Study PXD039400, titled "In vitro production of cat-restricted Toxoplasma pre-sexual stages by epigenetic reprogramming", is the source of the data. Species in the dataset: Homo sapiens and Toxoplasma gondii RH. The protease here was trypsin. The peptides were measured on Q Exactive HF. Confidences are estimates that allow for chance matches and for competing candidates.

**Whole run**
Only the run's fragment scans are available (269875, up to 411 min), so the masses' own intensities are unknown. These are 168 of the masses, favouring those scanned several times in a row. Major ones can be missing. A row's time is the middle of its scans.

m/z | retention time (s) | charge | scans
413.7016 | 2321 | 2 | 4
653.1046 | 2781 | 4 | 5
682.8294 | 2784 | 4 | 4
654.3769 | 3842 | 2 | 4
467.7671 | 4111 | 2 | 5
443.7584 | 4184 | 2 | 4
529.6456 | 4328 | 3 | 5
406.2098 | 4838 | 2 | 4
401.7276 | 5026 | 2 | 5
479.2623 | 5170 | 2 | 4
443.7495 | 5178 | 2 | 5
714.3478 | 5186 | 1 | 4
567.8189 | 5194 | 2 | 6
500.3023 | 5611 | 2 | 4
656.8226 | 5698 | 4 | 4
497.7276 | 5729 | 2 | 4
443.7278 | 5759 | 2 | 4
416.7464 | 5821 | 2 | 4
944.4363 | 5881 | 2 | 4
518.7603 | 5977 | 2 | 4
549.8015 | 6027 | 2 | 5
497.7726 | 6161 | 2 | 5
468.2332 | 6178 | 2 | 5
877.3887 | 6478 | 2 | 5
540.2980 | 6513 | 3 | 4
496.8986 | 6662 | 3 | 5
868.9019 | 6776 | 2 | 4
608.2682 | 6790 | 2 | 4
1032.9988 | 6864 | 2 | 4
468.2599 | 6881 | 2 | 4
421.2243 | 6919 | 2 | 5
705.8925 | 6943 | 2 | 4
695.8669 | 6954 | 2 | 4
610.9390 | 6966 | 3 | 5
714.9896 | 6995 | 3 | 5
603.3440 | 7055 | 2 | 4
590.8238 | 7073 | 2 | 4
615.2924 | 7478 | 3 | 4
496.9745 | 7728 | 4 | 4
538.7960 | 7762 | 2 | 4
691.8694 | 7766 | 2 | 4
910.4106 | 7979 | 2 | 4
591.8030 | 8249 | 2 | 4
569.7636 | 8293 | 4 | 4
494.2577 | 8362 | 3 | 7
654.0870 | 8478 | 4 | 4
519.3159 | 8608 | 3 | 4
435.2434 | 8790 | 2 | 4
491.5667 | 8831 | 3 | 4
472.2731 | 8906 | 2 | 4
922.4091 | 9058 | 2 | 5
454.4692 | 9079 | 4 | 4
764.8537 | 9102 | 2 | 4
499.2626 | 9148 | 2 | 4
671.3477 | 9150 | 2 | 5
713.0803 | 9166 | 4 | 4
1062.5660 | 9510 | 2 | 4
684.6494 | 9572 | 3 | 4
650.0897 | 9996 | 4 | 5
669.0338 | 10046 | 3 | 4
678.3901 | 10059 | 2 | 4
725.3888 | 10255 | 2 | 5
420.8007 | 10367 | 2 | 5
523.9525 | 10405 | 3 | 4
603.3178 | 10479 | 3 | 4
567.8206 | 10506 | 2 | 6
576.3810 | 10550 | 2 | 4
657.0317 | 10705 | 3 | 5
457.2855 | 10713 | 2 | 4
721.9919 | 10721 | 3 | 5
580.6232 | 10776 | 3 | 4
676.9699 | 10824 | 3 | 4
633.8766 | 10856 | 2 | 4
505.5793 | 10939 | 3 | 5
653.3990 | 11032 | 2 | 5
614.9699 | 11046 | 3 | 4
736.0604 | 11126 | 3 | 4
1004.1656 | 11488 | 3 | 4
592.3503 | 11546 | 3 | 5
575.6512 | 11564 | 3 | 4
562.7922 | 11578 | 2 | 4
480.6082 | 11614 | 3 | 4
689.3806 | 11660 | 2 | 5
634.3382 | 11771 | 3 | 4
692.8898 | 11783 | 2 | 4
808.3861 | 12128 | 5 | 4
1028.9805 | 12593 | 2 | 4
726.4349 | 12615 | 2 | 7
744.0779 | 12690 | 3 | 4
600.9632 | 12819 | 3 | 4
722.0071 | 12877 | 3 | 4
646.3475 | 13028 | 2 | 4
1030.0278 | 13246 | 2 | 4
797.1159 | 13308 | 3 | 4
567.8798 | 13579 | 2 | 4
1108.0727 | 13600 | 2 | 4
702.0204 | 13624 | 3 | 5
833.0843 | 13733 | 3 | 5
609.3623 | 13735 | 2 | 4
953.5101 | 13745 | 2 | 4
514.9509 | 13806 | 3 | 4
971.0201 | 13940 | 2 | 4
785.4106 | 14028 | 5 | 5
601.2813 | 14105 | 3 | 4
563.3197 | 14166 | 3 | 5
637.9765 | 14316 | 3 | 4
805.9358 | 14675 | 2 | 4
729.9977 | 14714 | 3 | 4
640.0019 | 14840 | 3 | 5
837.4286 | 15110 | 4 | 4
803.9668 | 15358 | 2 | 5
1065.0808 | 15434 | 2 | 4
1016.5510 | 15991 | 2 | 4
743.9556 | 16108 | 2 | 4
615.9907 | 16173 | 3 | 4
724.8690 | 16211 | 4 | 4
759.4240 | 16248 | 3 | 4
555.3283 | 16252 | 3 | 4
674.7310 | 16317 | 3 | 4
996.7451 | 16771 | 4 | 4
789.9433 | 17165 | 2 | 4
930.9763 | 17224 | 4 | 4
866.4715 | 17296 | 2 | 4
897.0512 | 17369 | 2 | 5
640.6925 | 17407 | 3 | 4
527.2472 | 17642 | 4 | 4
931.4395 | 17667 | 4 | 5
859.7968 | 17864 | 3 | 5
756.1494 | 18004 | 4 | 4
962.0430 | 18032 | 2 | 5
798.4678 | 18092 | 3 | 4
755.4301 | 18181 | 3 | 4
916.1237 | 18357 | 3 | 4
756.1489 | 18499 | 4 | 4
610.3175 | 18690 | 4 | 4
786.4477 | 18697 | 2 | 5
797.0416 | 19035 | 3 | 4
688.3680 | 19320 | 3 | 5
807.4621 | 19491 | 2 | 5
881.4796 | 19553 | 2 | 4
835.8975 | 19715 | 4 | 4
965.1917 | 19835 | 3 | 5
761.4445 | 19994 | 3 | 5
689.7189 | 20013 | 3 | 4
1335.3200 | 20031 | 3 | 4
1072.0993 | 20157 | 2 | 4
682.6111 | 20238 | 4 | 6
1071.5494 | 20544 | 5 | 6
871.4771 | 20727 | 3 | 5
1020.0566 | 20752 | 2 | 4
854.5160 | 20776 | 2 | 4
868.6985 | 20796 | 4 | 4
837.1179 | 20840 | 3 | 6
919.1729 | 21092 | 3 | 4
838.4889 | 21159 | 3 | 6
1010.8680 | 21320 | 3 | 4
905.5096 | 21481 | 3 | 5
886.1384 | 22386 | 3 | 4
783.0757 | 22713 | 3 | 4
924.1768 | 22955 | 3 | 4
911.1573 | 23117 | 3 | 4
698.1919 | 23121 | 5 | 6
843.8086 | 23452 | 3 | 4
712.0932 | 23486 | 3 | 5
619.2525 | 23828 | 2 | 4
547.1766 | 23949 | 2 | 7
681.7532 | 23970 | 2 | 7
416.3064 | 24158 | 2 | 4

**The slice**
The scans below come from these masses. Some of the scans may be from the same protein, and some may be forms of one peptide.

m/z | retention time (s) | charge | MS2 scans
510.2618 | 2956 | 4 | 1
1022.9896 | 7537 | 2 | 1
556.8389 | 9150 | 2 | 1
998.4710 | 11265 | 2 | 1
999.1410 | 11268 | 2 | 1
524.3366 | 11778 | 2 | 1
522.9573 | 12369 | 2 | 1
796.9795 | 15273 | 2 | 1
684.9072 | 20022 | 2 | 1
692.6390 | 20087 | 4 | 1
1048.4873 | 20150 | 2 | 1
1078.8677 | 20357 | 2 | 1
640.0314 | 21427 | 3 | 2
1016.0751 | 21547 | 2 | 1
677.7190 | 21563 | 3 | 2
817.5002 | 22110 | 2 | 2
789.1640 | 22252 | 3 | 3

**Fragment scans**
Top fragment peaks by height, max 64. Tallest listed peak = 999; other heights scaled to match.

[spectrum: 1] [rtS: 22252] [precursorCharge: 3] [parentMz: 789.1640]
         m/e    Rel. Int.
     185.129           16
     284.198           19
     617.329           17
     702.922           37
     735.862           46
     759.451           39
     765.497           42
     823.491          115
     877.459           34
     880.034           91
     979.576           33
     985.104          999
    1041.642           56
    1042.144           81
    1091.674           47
Peptide matches:
1. ALVLPLLQLALSRPDVVVVPPR 90%
Interpreted peaks: 765.497 -> y_7, 702.922 -> y_13++, 823.491 -> y_15++, 880.034 -> y_16++, 985.104 -> y_18++, 1041.642 -> y_19++, 185.129 -> b_2, 284.198 -> b_3, 1042.144 -> y_19++ isotope

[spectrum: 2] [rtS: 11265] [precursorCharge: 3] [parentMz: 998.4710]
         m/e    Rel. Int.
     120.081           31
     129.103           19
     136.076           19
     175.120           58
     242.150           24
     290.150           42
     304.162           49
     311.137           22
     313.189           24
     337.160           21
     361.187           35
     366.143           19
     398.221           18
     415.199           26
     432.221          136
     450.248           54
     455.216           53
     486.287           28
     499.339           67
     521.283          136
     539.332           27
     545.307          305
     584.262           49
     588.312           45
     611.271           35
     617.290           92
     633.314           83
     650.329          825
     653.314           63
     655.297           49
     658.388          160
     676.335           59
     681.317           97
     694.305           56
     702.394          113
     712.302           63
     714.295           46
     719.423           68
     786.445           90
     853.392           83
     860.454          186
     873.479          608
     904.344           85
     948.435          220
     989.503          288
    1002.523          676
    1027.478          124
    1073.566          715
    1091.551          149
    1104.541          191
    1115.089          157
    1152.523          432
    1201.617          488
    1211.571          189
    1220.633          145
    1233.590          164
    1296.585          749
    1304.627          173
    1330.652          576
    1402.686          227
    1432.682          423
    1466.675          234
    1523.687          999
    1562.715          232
Peptide matches:
1. HAQLAEPLEDEAGAC[+57.0215]AEQAESQILQER 99%
Interpreted peaks: 175.120 -> y_1, 304.162 -> y_2, 432.221 -> y_3, 545.307 -> y_4, 658.388 -> y_5, 786.445 -> y_6, 873.479 -> y_7, 1002.523 -> y_8, 1073.566 -> y_9, 1201.617 -> y_10, 1330.652 -> y_11, 337.160 -> b_3, 450.248 -> b_4, 521.283 -> b_5, 650.329 -> b_6, 860.454 -> b_8, 989.503 -> b_9, 1104.541 -> b_10, 1233.590 -> b_11, 617.290 -> b_11++, 1304.627 -> b_12, 681.317 -> b_13++, 1432.682 -> b_14, 415.199 -> y_3-NH3, 242.150 -> int. QL, 313.189 -> int. AQL, 455.216 -> int. PLED, 655.297 -> int. PLEDEA

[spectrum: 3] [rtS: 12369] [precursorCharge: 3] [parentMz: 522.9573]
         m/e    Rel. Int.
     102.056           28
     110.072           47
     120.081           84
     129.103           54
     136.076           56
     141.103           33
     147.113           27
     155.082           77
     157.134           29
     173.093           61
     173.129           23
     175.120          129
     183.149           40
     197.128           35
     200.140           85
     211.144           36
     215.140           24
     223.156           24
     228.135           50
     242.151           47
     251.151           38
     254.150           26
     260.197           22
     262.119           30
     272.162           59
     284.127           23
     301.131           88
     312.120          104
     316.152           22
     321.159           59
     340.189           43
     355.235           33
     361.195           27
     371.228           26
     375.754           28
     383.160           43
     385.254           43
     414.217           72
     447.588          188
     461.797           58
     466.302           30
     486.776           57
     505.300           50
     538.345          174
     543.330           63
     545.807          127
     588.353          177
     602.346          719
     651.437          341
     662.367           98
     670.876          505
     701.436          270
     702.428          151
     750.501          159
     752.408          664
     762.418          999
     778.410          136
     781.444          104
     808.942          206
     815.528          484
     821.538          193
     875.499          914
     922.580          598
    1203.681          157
Peptide matches:
1. EAETDVTAVLHILR 90%
Interpreted peaks: 175.120 -> y_1, 538.345 -> y_4, 651.437 -> y_5, 750.501 -> y_6, 375.754 -> y_6++, 821.538 -> y_7, 922.580 -> y_8, 461.797 -> y_8++, 312.120 -> b_3-H2O, 102.056 -> a_1, 173.093 -> a_2, 254.150 -> int. VTA-H2O, 272.162 -> int. VTA, 316.152 -> int. TDV, 371.228 -> int. VTAV, 110.072 -> immonium H

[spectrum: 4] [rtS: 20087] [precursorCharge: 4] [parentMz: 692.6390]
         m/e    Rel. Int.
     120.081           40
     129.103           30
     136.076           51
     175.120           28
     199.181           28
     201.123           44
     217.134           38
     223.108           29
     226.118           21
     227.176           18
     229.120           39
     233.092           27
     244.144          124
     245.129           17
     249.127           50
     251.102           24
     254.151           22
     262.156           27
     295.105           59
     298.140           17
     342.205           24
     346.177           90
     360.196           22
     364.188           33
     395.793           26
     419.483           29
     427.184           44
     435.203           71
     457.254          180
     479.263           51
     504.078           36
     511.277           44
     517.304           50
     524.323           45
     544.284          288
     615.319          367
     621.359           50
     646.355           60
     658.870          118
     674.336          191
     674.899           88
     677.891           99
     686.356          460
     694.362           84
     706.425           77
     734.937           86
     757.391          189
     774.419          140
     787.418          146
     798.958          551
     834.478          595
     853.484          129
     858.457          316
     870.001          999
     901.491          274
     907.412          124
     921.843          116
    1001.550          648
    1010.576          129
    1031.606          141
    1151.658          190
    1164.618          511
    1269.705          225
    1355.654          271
Peptide matches:
1. DILKPAGPALQHLLEAAVATAAASPAGGR at M+1 99%
Interpreted peaks: 175.120 -> y_1, 360.196 -> y_4, 457.254 -> y_5, 544.284 -> y_6, 615.319 -> y_7, 686.356 -> y_8, 757.391 -> y_9, 858.457 -> y_10, 1269.705 -> y_27++, 229.120 -> b_2, 342.205 -> b_3, 621.359 -> b_12++, 677.891 -> b_13++, 798.958 -> b_15++, 834.478 -> b_16++, 870.001 -> b_17++, 201.123 -> a_2, 199.181 -> int. IL-CO, 226.118 -> int. PAG, 227.176 -> int. IL

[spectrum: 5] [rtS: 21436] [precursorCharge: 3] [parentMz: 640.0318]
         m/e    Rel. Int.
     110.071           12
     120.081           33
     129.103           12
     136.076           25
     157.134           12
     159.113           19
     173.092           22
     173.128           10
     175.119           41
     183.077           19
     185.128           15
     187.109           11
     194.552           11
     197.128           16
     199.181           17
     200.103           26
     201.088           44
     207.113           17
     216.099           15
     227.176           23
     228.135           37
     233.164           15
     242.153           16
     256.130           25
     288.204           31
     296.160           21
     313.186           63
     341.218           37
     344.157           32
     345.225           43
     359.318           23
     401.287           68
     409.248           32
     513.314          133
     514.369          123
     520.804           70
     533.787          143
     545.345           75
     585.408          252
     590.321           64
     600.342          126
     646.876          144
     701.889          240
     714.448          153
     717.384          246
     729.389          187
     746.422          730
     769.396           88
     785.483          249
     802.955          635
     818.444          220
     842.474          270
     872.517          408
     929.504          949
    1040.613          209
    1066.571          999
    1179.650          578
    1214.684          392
Peptide matches:
1. EALLAQILHSLESPQLR 99%
Interpreted peaks: 175.119 -> y_1, 288.204 -> y_2, 513.314 -> y_4, 600.342 -> y_5, 729.389 -> y_6, 842.474 -> y_7, 929.504 -> y_8, 1066.571 -> y_9, 533.787 -> y_9++, 1179.650 -> y_10, 590.321 -> y_10++, 646.876 -> y_11++, 746.422 -> y_13++, 802.955 -> y_14++, 201.088 -> b_2, 701.889 -> y_12-H2O++, 183.077 -> b_2-H2O, 296.160 -> b_3-H2O, 409.248 -> b_4-H2O, 173.092 -> a_2, 157.134 -> int. AL-CO, 185.128 -> int. AL, 199.181 -> int. LL-CO, 200.103 -> int. AQ, 227.176 -> int. LL, 313.186 -> int. LAQ, 110.071 -> immonium H

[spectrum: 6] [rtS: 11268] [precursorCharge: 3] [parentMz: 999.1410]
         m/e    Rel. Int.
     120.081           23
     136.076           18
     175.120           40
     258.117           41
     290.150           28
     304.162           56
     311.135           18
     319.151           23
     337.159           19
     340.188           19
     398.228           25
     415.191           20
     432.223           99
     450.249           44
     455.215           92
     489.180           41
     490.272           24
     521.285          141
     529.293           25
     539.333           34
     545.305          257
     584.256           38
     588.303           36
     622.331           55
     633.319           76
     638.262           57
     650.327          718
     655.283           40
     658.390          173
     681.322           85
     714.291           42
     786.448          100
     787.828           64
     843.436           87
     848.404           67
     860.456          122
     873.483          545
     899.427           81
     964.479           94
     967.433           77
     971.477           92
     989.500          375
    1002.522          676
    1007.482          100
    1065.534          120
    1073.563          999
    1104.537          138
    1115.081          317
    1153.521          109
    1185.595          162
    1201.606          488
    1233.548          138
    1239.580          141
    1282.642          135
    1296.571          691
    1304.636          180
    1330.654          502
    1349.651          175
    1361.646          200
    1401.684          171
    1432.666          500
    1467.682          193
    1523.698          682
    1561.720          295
Peptide matches:
1. HAQLAEPLEDEAGAC[+57.0215]AEQAESQILQER at M+2 99%
Interpreted peaks: 175.120 -> y_1, 304.162 -> y_2, 432.223 -> y_3, 545.305 -> y_4, 658.390 -> y_5, 786.448 -> y_6, 873.483 -> y_7, 1002.522 -> y_8, 1073.563 -> y_9, 1201.606 -> y_10, 1330.654 -> y_11, 1401.684 -> y_12, 1561.720 -> y_13, 337.159 -> b_3, 450.249 -> b_4, 521.285 -> b_5, 650.327 -> b_6, 860.456 -> b_8, 989.500 -> b_9, 1104.537 -> b_10, 1304.636 -> b_12, 1361.646 -> b_13, 681.322 -> b_13++, 1432.666 -> b_14, 415.191 -> y_3-NH3, 319.151 -> b_3-H2O, 843.436 -> b_8-NH3, 622.331 -> a_6, 340.188 -> int. EPL, 455.215 -> int. PLED, 489.180 -> int. C[+57.0215]AEQ, 584.256 -> int. PLEDE

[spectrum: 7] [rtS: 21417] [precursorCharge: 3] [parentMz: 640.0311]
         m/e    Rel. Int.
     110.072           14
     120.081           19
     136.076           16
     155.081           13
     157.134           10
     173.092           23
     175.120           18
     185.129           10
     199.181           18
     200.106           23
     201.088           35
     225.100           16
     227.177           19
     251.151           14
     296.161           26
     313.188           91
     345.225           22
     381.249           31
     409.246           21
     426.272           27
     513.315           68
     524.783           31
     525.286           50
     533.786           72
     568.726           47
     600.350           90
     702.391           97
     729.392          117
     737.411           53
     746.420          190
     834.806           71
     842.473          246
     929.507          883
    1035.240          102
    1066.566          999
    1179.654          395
The same precursor as scan 5 and at about the same time. The peaks in common include that scan's y_5, y_6, y_7, y_8, y_9, y_9++, y_10 and y_13++.
Peptide matches:
1. EALLAQILHSLESPQLR 99%
Interpreted peaks: 175.120 -> y_1, 513.315 -> y_4, 600.350 -> y_5, 729.392 -> y_6, 842.473 -> y_7, 929.507 -> y_8, 1066.566 -> y_9, 533.786 -> y_9++, 1179.654 -> y_10, 746.420 -> y_13++, 201.088 -> b_2, 524.783 -> y_9-H2O++, 702.391 -> y_12-NH3++, 737.411 -> y_13-H2O++, 296.161 -> b_3-H2O, 409.246 -> b_4-H2O, 173.092 -> a_2, 157.134 -> int. AL-CO, 185.129 -> int. AL, 199.181 -> int. LL-CO, 200.106 -> int. AQ, 225.100 -> int. HS, 227.177 -> int. LL, 251.151 -> int. LH, 313.188 -> int. LAQ, 426.272 -> int. LLAQ, 110.072 -> immonium H

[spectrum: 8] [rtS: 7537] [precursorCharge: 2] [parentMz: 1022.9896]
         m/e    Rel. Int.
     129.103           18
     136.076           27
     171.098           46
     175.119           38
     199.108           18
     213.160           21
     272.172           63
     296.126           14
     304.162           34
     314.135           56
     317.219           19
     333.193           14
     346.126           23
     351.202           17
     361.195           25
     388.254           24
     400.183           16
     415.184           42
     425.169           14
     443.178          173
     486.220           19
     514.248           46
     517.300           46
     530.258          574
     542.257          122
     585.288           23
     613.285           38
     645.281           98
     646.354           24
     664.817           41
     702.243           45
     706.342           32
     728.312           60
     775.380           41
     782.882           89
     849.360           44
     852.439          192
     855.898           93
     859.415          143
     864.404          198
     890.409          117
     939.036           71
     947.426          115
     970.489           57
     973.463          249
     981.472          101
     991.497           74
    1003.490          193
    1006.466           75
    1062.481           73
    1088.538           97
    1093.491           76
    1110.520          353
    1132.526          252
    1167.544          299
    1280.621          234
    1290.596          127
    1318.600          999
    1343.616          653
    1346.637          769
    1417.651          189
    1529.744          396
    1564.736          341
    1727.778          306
Peptide matches:
1. LAPTDEVGEELDEEEALGK at M+1 99%
Interpreted peaks: 317.219 -> y_3, 388.254 -> y_4, 517.300 -> y_5, 775.380 -> y_7, 890.409 -> y_8, 1003.490 -> y_9, 1132.526 -> y_10, 1318.600 -> y_12, 1417.651 -> y_13, 1727.778 -> b_16, 129.103 -> y_1-H2O, 296.126 -> int. PTD-H2O, 314.135 -> int. PTD, 346.126 -> int. TDE, 415.184 -> int. EVGE, 443.178 -> int. PTDE

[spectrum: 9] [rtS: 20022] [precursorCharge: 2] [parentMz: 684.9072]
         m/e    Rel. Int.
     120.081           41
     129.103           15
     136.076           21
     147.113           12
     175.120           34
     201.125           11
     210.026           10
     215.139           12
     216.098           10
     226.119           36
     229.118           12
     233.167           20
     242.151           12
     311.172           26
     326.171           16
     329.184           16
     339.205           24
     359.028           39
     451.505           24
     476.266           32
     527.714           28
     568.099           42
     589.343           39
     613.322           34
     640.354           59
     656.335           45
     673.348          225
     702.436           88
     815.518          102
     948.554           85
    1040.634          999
Peptide matches:
1. QSLPQLLLAVMR 99%
Interpreted peaks: 175.120 -> y_1, 476.266 -> y_4, 702.436 -> y_6, 815.518 -> y_7, 1040.634 -> y_9, 216.098 -> b_2, 329.184 -> b_3, 311.172 -> b_3-H2O, 201.125 -> int. SL, 226.119 -> int. PQ, 242.151 -> int. QL, 339.205 -> int. LPQ

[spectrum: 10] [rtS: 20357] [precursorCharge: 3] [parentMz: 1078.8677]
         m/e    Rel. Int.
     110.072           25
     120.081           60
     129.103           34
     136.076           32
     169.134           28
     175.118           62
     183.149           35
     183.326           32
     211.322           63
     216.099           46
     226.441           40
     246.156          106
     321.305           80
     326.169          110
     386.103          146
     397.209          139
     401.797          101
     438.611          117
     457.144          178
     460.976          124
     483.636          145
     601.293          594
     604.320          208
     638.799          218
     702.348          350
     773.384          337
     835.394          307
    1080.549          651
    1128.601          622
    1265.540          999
Peptide matches:
1. GATSVFSQGLLLLSQPLDAAEESM[+15.9949]ATPEEAR 60%
Interpreted peaks: 175.118 -> y_1, 246.156 -> y_2, 601.293 -> y_5, 702.348 -> y_6, 773.384 -> y_7, 1265.540 -> y_11, 835.394 -> b_9, 216.099 -> int. SQ, 326.169 -> int. PLD, 397.209 -> int. PLDA, 120.081 -> immonium F

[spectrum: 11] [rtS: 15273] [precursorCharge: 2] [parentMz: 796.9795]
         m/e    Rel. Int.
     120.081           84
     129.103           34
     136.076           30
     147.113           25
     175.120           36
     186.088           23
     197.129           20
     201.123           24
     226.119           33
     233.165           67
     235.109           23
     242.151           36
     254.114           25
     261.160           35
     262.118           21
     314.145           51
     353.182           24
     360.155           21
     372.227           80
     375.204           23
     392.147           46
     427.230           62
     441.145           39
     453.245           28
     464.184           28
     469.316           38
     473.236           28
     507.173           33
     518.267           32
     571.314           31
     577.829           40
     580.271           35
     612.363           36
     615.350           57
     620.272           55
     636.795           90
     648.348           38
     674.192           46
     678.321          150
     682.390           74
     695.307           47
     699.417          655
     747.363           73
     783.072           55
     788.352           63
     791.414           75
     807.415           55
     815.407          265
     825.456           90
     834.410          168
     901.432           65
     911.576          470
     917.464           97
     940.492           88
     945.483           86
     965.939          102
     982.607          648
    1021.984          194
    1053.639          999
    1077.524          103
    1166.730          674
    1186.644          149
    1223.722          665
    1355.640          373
Peptide matches:
1. GQQLLAALVPGGSLLR 99%
Interpreted peaks: 175.120 -> y_1, 699.417 -> y_7, 911.576 -> y_9, 982.607 -> y_10, 1053.639 -> y_11, 1166.730 -> y_12, 186.088 -> b_2, 314.145 -> b_3, 427.230 -> b_4, 682.390 -> b_7, 197.129 -> int. VP, 201.123 -> int. SL, 242.151 -> int. QL

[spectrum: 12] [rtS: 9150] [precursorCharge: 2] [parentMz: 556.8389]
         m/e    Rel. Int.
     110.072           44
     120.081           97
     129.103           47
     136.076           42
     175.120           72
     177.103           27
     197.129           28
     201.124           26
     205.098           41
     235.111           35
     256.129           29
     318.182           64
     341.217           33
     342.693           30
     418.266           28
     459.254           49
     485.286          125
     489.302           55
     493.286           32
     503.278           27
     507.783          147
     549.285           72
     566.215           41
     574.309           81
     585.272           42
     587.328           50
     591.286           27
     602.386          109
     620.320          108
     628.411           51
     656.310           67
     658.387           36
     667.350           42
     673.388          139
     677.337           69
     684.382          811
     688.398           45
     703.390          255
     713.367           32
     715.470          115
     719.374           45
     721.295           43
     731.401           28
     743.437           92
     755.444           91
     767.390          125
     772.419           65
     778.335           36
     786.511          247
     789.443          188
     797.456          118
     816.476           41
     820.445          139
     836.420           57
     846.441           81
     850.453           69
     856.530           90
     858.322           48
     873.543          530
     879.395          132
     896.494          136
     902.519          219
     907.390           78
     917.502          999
Peptide matches:
1. AAPSALLASLAK 99%
Interpreted peaks: 418.266 -> y_4, 489.302 -> y_5, 602.386 -> y_6, 715.470 -> y_7, 786.511 -> y_8, 873.543 -> y_9, 129.103 -> y_1-H2O, 201.124 -> y_2-NH3

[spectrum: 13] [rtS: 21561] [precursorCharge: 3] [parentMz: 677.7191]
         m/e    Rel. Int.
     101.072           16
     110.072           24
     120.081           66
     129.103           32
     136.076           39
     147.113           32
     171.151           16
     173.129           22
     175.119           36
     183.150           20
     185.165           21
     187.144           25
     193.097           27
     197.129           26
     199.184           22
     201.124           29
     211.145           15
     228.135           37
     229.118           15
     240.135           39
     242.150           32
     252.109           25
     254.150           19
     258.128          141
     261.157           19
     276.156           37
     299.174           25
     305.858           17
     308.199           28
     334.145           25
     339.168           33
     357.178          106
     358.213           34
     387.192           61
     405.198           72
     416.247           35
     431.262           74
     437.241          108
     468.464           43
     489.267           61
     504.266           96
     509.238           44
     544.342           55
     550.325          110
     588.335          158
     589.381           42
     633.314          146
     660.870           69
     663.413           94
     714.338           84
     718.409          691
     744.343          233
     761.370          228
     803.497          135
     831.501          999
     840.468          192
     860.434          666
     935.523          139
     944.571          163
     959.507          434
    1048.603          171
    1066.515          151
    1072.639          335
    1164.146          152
Peptide matches:
1. LPAPPIELLQVVQEVEEK 99%
Interpreted peaks: 147.113 -> y_1, 276.156 -> y_2, 405.198 -> y_3, 504.266 -> y_4, 633.314 -> y_5, 761.370 -> y_6, 860.434 -> y_7, 959.507 -> y_8, 211.145 -> b_2, 589.381 -> b_6, 718.409 -> b_7, 831.501 -> b_8, 944.571 -> b_9, 1072.639 -> b_10, 129.103 -> y_1-H2O, 387.192 -> y_3-H2O, 744.343 -> y_6-NH3, 183.150 -> a_2, 201.124 -> int. EV-CO, 228.135 -> int. QV, 229.118 -> int. EV, 242.150 -> int. LQ, 308.199 -> int. PPI, 339.168 -> int. VQE-H2O, 357.178 -> int. VQE, 437.241 -> int. PPIE, 550.325 -> int. PPIEL, 663.413 -> int. PPIELL, 101.072 -> immonium Q

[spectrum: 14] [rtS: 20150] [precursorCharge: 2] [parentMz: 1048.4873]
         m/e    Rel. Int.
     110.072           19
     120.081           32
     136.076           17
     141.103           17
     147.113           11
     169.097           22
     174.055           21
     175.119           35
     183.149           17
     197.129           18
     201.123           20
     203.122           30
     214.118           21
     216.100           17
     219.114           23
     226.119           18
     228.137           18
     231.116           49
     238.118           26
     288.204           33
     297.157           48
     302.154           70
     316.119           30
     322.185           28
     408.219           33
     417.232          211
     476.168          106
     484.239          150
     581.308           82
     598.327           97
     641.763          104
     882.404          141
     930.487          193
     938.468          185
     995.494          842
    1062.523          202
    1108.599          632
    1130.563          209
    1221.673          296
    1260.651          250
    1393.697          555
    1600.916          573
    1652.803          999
Peptide matches:
1. AGGEEGDSGDLLGC[+57.0215]IETLFR 90%
Interpreted peaks: 175.119 -> y_1, 322.185 -> y_2, 938.468 -> y_7, 995.494 -> y_8, 1108.599 -> y_9, 1221.673 -> y_10, 1393.697 -> y_12, 1652.803 -> y_15, 882.404 -> y_16-H2O++, 120.081 -> immonium F

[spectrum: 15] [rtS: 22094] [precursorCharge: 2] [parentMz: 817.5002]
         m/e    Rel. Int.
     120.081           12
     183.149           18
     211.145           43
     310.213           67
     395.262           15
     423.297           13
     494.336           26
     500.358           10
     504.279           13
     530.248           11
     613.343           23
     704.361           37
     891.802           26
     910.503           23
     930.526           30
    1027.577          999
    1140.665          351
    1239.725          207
Peptide matches:
1. ALPLVLPLIAEELSR 90%
Interpreted peaks: 504.279 -> y_4, 704.361 -> y_6, 930.526 -> y_8, 1027.577 -> y_9, 1140.665 -> y_10, 1239.725 -> y_11, 395.262 -> b_4, 494.336 -> b_5, 183.149 -> int. LP-CO, 211.145 -> int. LP, 310.213 -> int. PLV, 423.297 -> int. LPLV

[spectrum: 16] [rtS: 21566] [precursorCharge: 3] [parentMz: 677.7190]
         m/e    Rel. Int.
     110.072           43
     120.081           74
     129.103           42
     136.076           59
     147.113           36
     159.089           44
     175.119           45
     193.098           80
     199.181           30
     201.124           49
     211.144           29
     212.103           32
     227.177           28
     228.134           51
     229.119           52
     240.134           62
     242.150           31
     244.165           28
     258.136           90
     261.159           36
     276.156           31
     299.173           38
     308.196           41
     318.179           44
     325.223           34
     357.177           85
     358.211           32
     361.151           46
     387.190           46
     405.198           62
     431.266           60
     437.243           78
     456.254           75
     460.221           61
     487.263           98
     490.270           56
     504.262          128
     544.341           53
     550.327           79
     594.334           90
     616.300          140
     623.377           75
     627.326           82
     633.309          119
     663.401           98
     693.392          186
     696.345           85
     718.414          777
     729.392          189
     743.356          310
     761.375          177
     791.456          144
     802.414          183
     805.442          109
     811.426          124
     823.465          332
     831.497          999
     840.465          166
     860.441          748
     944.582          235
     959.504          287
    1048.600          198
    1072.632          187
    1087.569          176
Same precursor as scan 13 and at about the same time. Recurring here: that scan's y_1, y_2, y_3, y_4, y_5, y_6, y_7 and y_8.
Peptide matches:
1. LPAPPIELLQVVQEVEEK 99%
Interpreted peaks: 147.113 -> y_1, 276.156 -> y_2, 405.198 -> y_3, 504.262 -> y_4, 633.309 -> y_5, 761.375 -> y_6, 860.441 -> y_7, 959.504 -> y_8, 1087.569 -> y_9, 211.144 -> b_2, 718.414 -> b_7, 831.497 -> b_8, 944.582 -> b_9, 1072.632 -> b_10, 129.103 -> y_1-H2O, 387.190 -> y_3-H2O, 743.356 -> y_6-H2O, 199.181 -> int. LL-CO, 201.124 -> int. EV-CO, 227.177 -> int. LL, 228.134 -> int. QV, 229.119 -> int. EV, 242.150 -> int. LQ, 308.196 -> int. PPI, 357.177 -> int. VQE, 437.243 -> int. PPIE, 550.327 -> int. PPIEL

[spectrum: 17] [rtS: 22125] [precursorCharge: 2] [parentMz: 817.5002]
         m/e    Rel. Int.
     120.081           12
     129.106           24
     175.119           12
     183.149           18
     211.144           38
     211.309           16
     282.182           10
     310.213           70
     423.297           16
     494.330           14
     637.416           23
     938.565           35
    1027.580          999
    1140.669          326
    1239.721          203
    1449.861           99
Same precursor as scan 15. Shared peaks include scan 15's b_5, y_9, y_10 and y_11.
Peptide matches:
1. ALPLVLPLIAEELSR 90%
Interpreted peaks: 175.119 -> y_1, 1027.580 -> y_9, 1140.669 -> y_10, 1239.721 -> y_11, 1449.861 -> y_13, 282.182 -> b_3, 494.330 -> b_5, 183.149 -> int. LP-CO, 211.144 -> int. LP, 310.213 -> int. PLV, 423.297 -> int. LPLV

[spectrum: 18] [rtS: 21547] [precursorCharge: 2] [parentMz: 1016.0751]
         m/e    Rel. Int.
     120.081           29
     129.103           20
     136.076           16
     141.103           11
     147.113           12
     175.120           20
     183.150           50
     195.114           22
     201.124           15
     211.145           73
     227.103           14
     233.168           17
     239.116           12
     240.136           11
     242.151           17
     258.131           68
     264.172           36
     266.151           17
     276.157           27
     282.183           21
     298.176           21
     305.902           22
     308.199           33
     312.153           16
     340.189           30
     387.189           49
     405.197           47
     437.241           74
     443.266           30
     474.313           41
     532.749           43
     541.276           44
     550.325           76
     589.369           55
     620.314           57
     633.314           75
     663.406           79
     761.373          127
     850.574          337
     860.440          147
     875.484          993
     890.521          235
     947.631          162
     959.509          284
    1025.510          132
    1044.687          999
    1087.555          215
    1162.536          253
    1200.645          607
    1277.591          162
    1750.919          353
Same neutral mass as scan 13, in a different charge state and at about the same time. The peaks in common include that scan's b_6, y_1, y_2, y_3, y_5, y_6, y_7 and y_8.
Peptide matches:
1. LPAPPIELLQVVQEVEEK 99%
Interpreted peaks: 147.113 -> y_1, 276.157 -> y_2, 405.197 -> y_3, 633.314 -> y_5, 761.373 -> y_6, 860.440 -> y_7, 959.509 -> y_8, 1087.555 -> y_9, 1200.645 -> y_10, 875.484 -> y_15++, 211.145 -> b_2, 282.183 -> b_3, 589.369 -> b_6, 129.103 -> y_1-H2O, 387.189 -> y_3-H2O, 264.172 -> b_3-H2O, 183.150 -> a_2, 195.114 -> int. PP, 242.151 -> int. LQ, 266.151 -> int. PAP, 308.199 -> int. PPI, 340.189 -> int. PIE, 437.241 -> int. PPIE, 550.325 -> int. PPIEL, 663.406 -> int. PPIELL

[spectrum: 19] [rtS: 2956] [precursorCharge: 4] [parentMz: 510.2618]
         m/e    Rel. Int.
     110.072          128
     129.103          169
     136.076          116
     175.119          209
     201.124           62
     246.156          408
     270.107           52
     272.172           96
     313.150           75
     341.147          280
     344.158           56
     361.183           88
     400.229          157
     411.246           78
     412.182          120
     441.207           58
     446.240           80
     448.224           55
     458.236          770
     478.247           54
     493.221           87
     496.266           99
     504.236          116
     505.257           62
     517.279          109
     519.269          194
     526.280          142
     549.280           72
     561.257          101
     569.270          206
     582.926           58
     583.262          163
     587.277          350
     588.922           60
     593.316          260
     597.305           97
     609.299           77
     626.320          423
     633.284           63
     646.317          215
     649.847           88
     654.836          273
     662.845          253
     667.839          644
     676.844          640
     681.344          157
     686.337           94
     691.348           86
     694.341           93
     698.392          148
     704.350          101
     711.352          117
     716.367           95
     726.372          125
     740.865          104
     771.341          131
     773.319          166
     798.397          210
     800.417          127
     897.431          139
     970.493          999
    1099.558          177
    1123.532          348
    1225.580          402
Peptide matches:
1. KPEASLGRPEGETVEPDAR 90%
Interpreted peaks: 175.119 -> y_1, 246.156 -> y_2, 361.183 -> y_3, 458.236 -> y_4, 587.277 -> y_5, 626.320 -> b_12++, 676.844 -> b_13++, 726.372 -> b_14++, 344.158 -> y_3-NH3, 441.207 -> y_4-NH3, 569.270 -> y_5-H2O, 667.839 -> b_13-H2O++

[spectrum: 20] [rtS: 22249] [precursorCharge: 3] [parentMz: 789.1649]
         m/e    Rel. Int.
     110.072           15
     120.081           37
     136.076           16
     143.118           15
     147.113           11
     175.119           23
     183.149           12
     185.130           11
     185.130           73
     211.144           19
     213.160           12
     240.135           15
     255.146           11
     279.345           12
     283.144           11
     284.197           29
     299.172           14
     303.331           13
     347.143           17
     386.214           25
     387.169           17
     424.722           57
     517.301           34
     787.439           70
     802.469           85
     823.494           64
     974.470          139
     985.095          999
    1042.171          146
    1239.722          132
Same precursor as scan 1 and at about the same time. Shared peaks include scan 1's b_2, b_3, y_15++ and y_18++.
Peptide matches:
1. ALVLPLLQLALSRPDVVVVPPR 60%
Interpreted peaks: 175.119 -> y_1, 823.494 -> y_15++, 985.095 -> y_18++, 185.130 -> b_2, 284.197 -> b_3, 255.146 -> y_2-NH3, 183.149 -> int. LP-CO, 211.144 -> int. LP, 213.160 -> int. LV

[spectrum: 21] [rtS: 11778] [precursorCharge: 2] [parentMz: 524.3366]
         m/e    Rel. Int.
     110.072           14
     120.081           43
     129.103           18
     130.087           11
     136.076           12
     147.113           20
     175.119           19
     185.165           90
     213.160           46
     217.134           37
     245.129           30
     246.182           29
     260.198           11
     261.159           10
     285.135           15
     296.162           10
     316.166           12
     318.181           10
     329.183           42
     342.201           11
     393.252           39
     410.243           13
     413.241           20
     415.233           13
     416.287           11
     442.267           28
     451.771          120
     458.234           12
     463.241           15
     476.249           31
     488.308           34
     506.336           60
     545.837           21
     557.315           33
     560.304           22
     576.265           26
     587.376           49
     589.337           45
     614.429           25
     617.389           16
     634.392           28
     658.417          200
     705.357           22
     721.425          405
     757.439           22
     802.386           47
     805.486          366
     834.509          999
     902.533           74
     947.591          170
Peptide matches:
1. VLLSQLFVK at M+1 99%
Interpreted peaks: 147.113 -> y_1, 246.182 -> y_2, 393.252 -> y_3, 506.336 -> y_4, 634.392 -> y_5, 721.425 -> y_6, 834.509 -> y_7, 947.591 -> y_8, 213.160 -> b_2, 129.103 -> y_1-H2O, 130.087 -> y_1-NH3, 185.165 -> a_2, 261.159 -> int. LF, 329.183 -> int. LSQ, 442.267 -> int. LLSQ, 476.249 -> int. SQLF, 120.081 -> immonium F

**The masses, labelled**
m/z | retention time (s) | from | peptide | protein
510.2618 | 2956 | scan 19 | KPEASLGRPEGETVEPDAR | Down-regulated in metastasis protein (V4Z8E2)
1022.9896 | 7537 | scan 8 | LAPTDEVGEELDEEEALGK at M+1 | Down-regulated in metastasis protein (V4Z8E2)
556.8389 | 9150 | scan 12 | AAPSALLASLAK | Down-regulated in metastasis protein (V4Z8E2)
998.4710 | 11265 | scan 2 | HAQLAEPLEDEAGAC[+57.0215]AEQAESQILQER | Down-regulated in metastasis protein (V4Z8E2)
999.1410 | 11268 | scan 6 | HAQLAEPLEDEAGAC[+57.0215]AEQAESQILQER at M+2 | Down-regulated in metastasis protein (V4Z8E2)
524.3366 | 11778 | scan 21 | VLLSQLFVK at M+1 | Down-regulated in metastasis protein (V4Z8E2)
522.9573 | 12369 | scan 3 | EAETDVTAVLHILR | Down-regulated in metastasis protein (V4Z8E2)
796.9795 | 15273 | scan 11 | GQQLLAALVPGGSLLR | Down-regulated in metastasis protein (V4Z8E2)
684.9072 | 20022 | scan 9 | QSLPQLLLAVMR | Down-regulated in metastasis protein (V4Z8E2)
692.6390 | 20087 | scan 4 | DILKPAGPALQHLLEAAVATAAASPAGGR at M+1 | Down-regulated in metastasis protein (V4Z8E2)
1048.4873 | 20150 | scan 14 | AGGEEGDSGDLLGC[+57.0215]IETLFR | Down-regulated in metastasis protein (V4Z8E2)
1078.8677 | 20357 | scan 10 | GATSVFSQGLLLLSQPLDAAEESM[+15.9949]ATPEEAR (uncertain) | Down-regulated in metastasis protein (V4Z8E2), if the peptide is right
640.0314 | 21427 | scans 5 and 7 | EALLAQILHSLESPQLR | Down-regulated in metastasis protein (V4Z8E2)
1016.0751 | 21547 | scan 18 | LPAPPIELLQVVQEVEEK | Down-regulated in metastasis protein (V4Z8E2)
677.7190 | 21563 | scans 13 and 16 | LPAPPIELLQVVQEVEEK | Down-regulated in metastasis protein (V4Z8E2)
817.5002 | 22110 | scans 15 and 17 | ALPLVLPLIAEELSR | Down-regulated in metastasis protein (V4Z8E2)
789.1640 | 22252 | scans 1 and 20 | ALVLPLLQLALSRPDVVVVPPR | Down-regulated in metastasis protein (V4Z8E2)

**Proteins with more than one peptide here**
- Scans 1, 2, 3, 4, 5, 6, 7, 8, 9, 11, 12, 13, 14, 15, 16, 17, 18, 19 and 21: 14 peptides of Down-regulated in metastasis protein (TGVEG_216210, V4Z8E2, Toxoplasma gondii). These scans cover residues 351-370, 537-548, 999-1010, 1173-1186, 1227-1244, 1516-1524, 1689-1707, 2451-2479, 3034-3049, 3791-3805, 3971-3997, 4425-4441, 4939-4960 and 5024-5042 of its 5565 residues. Scans 10 and 20 may belong here too.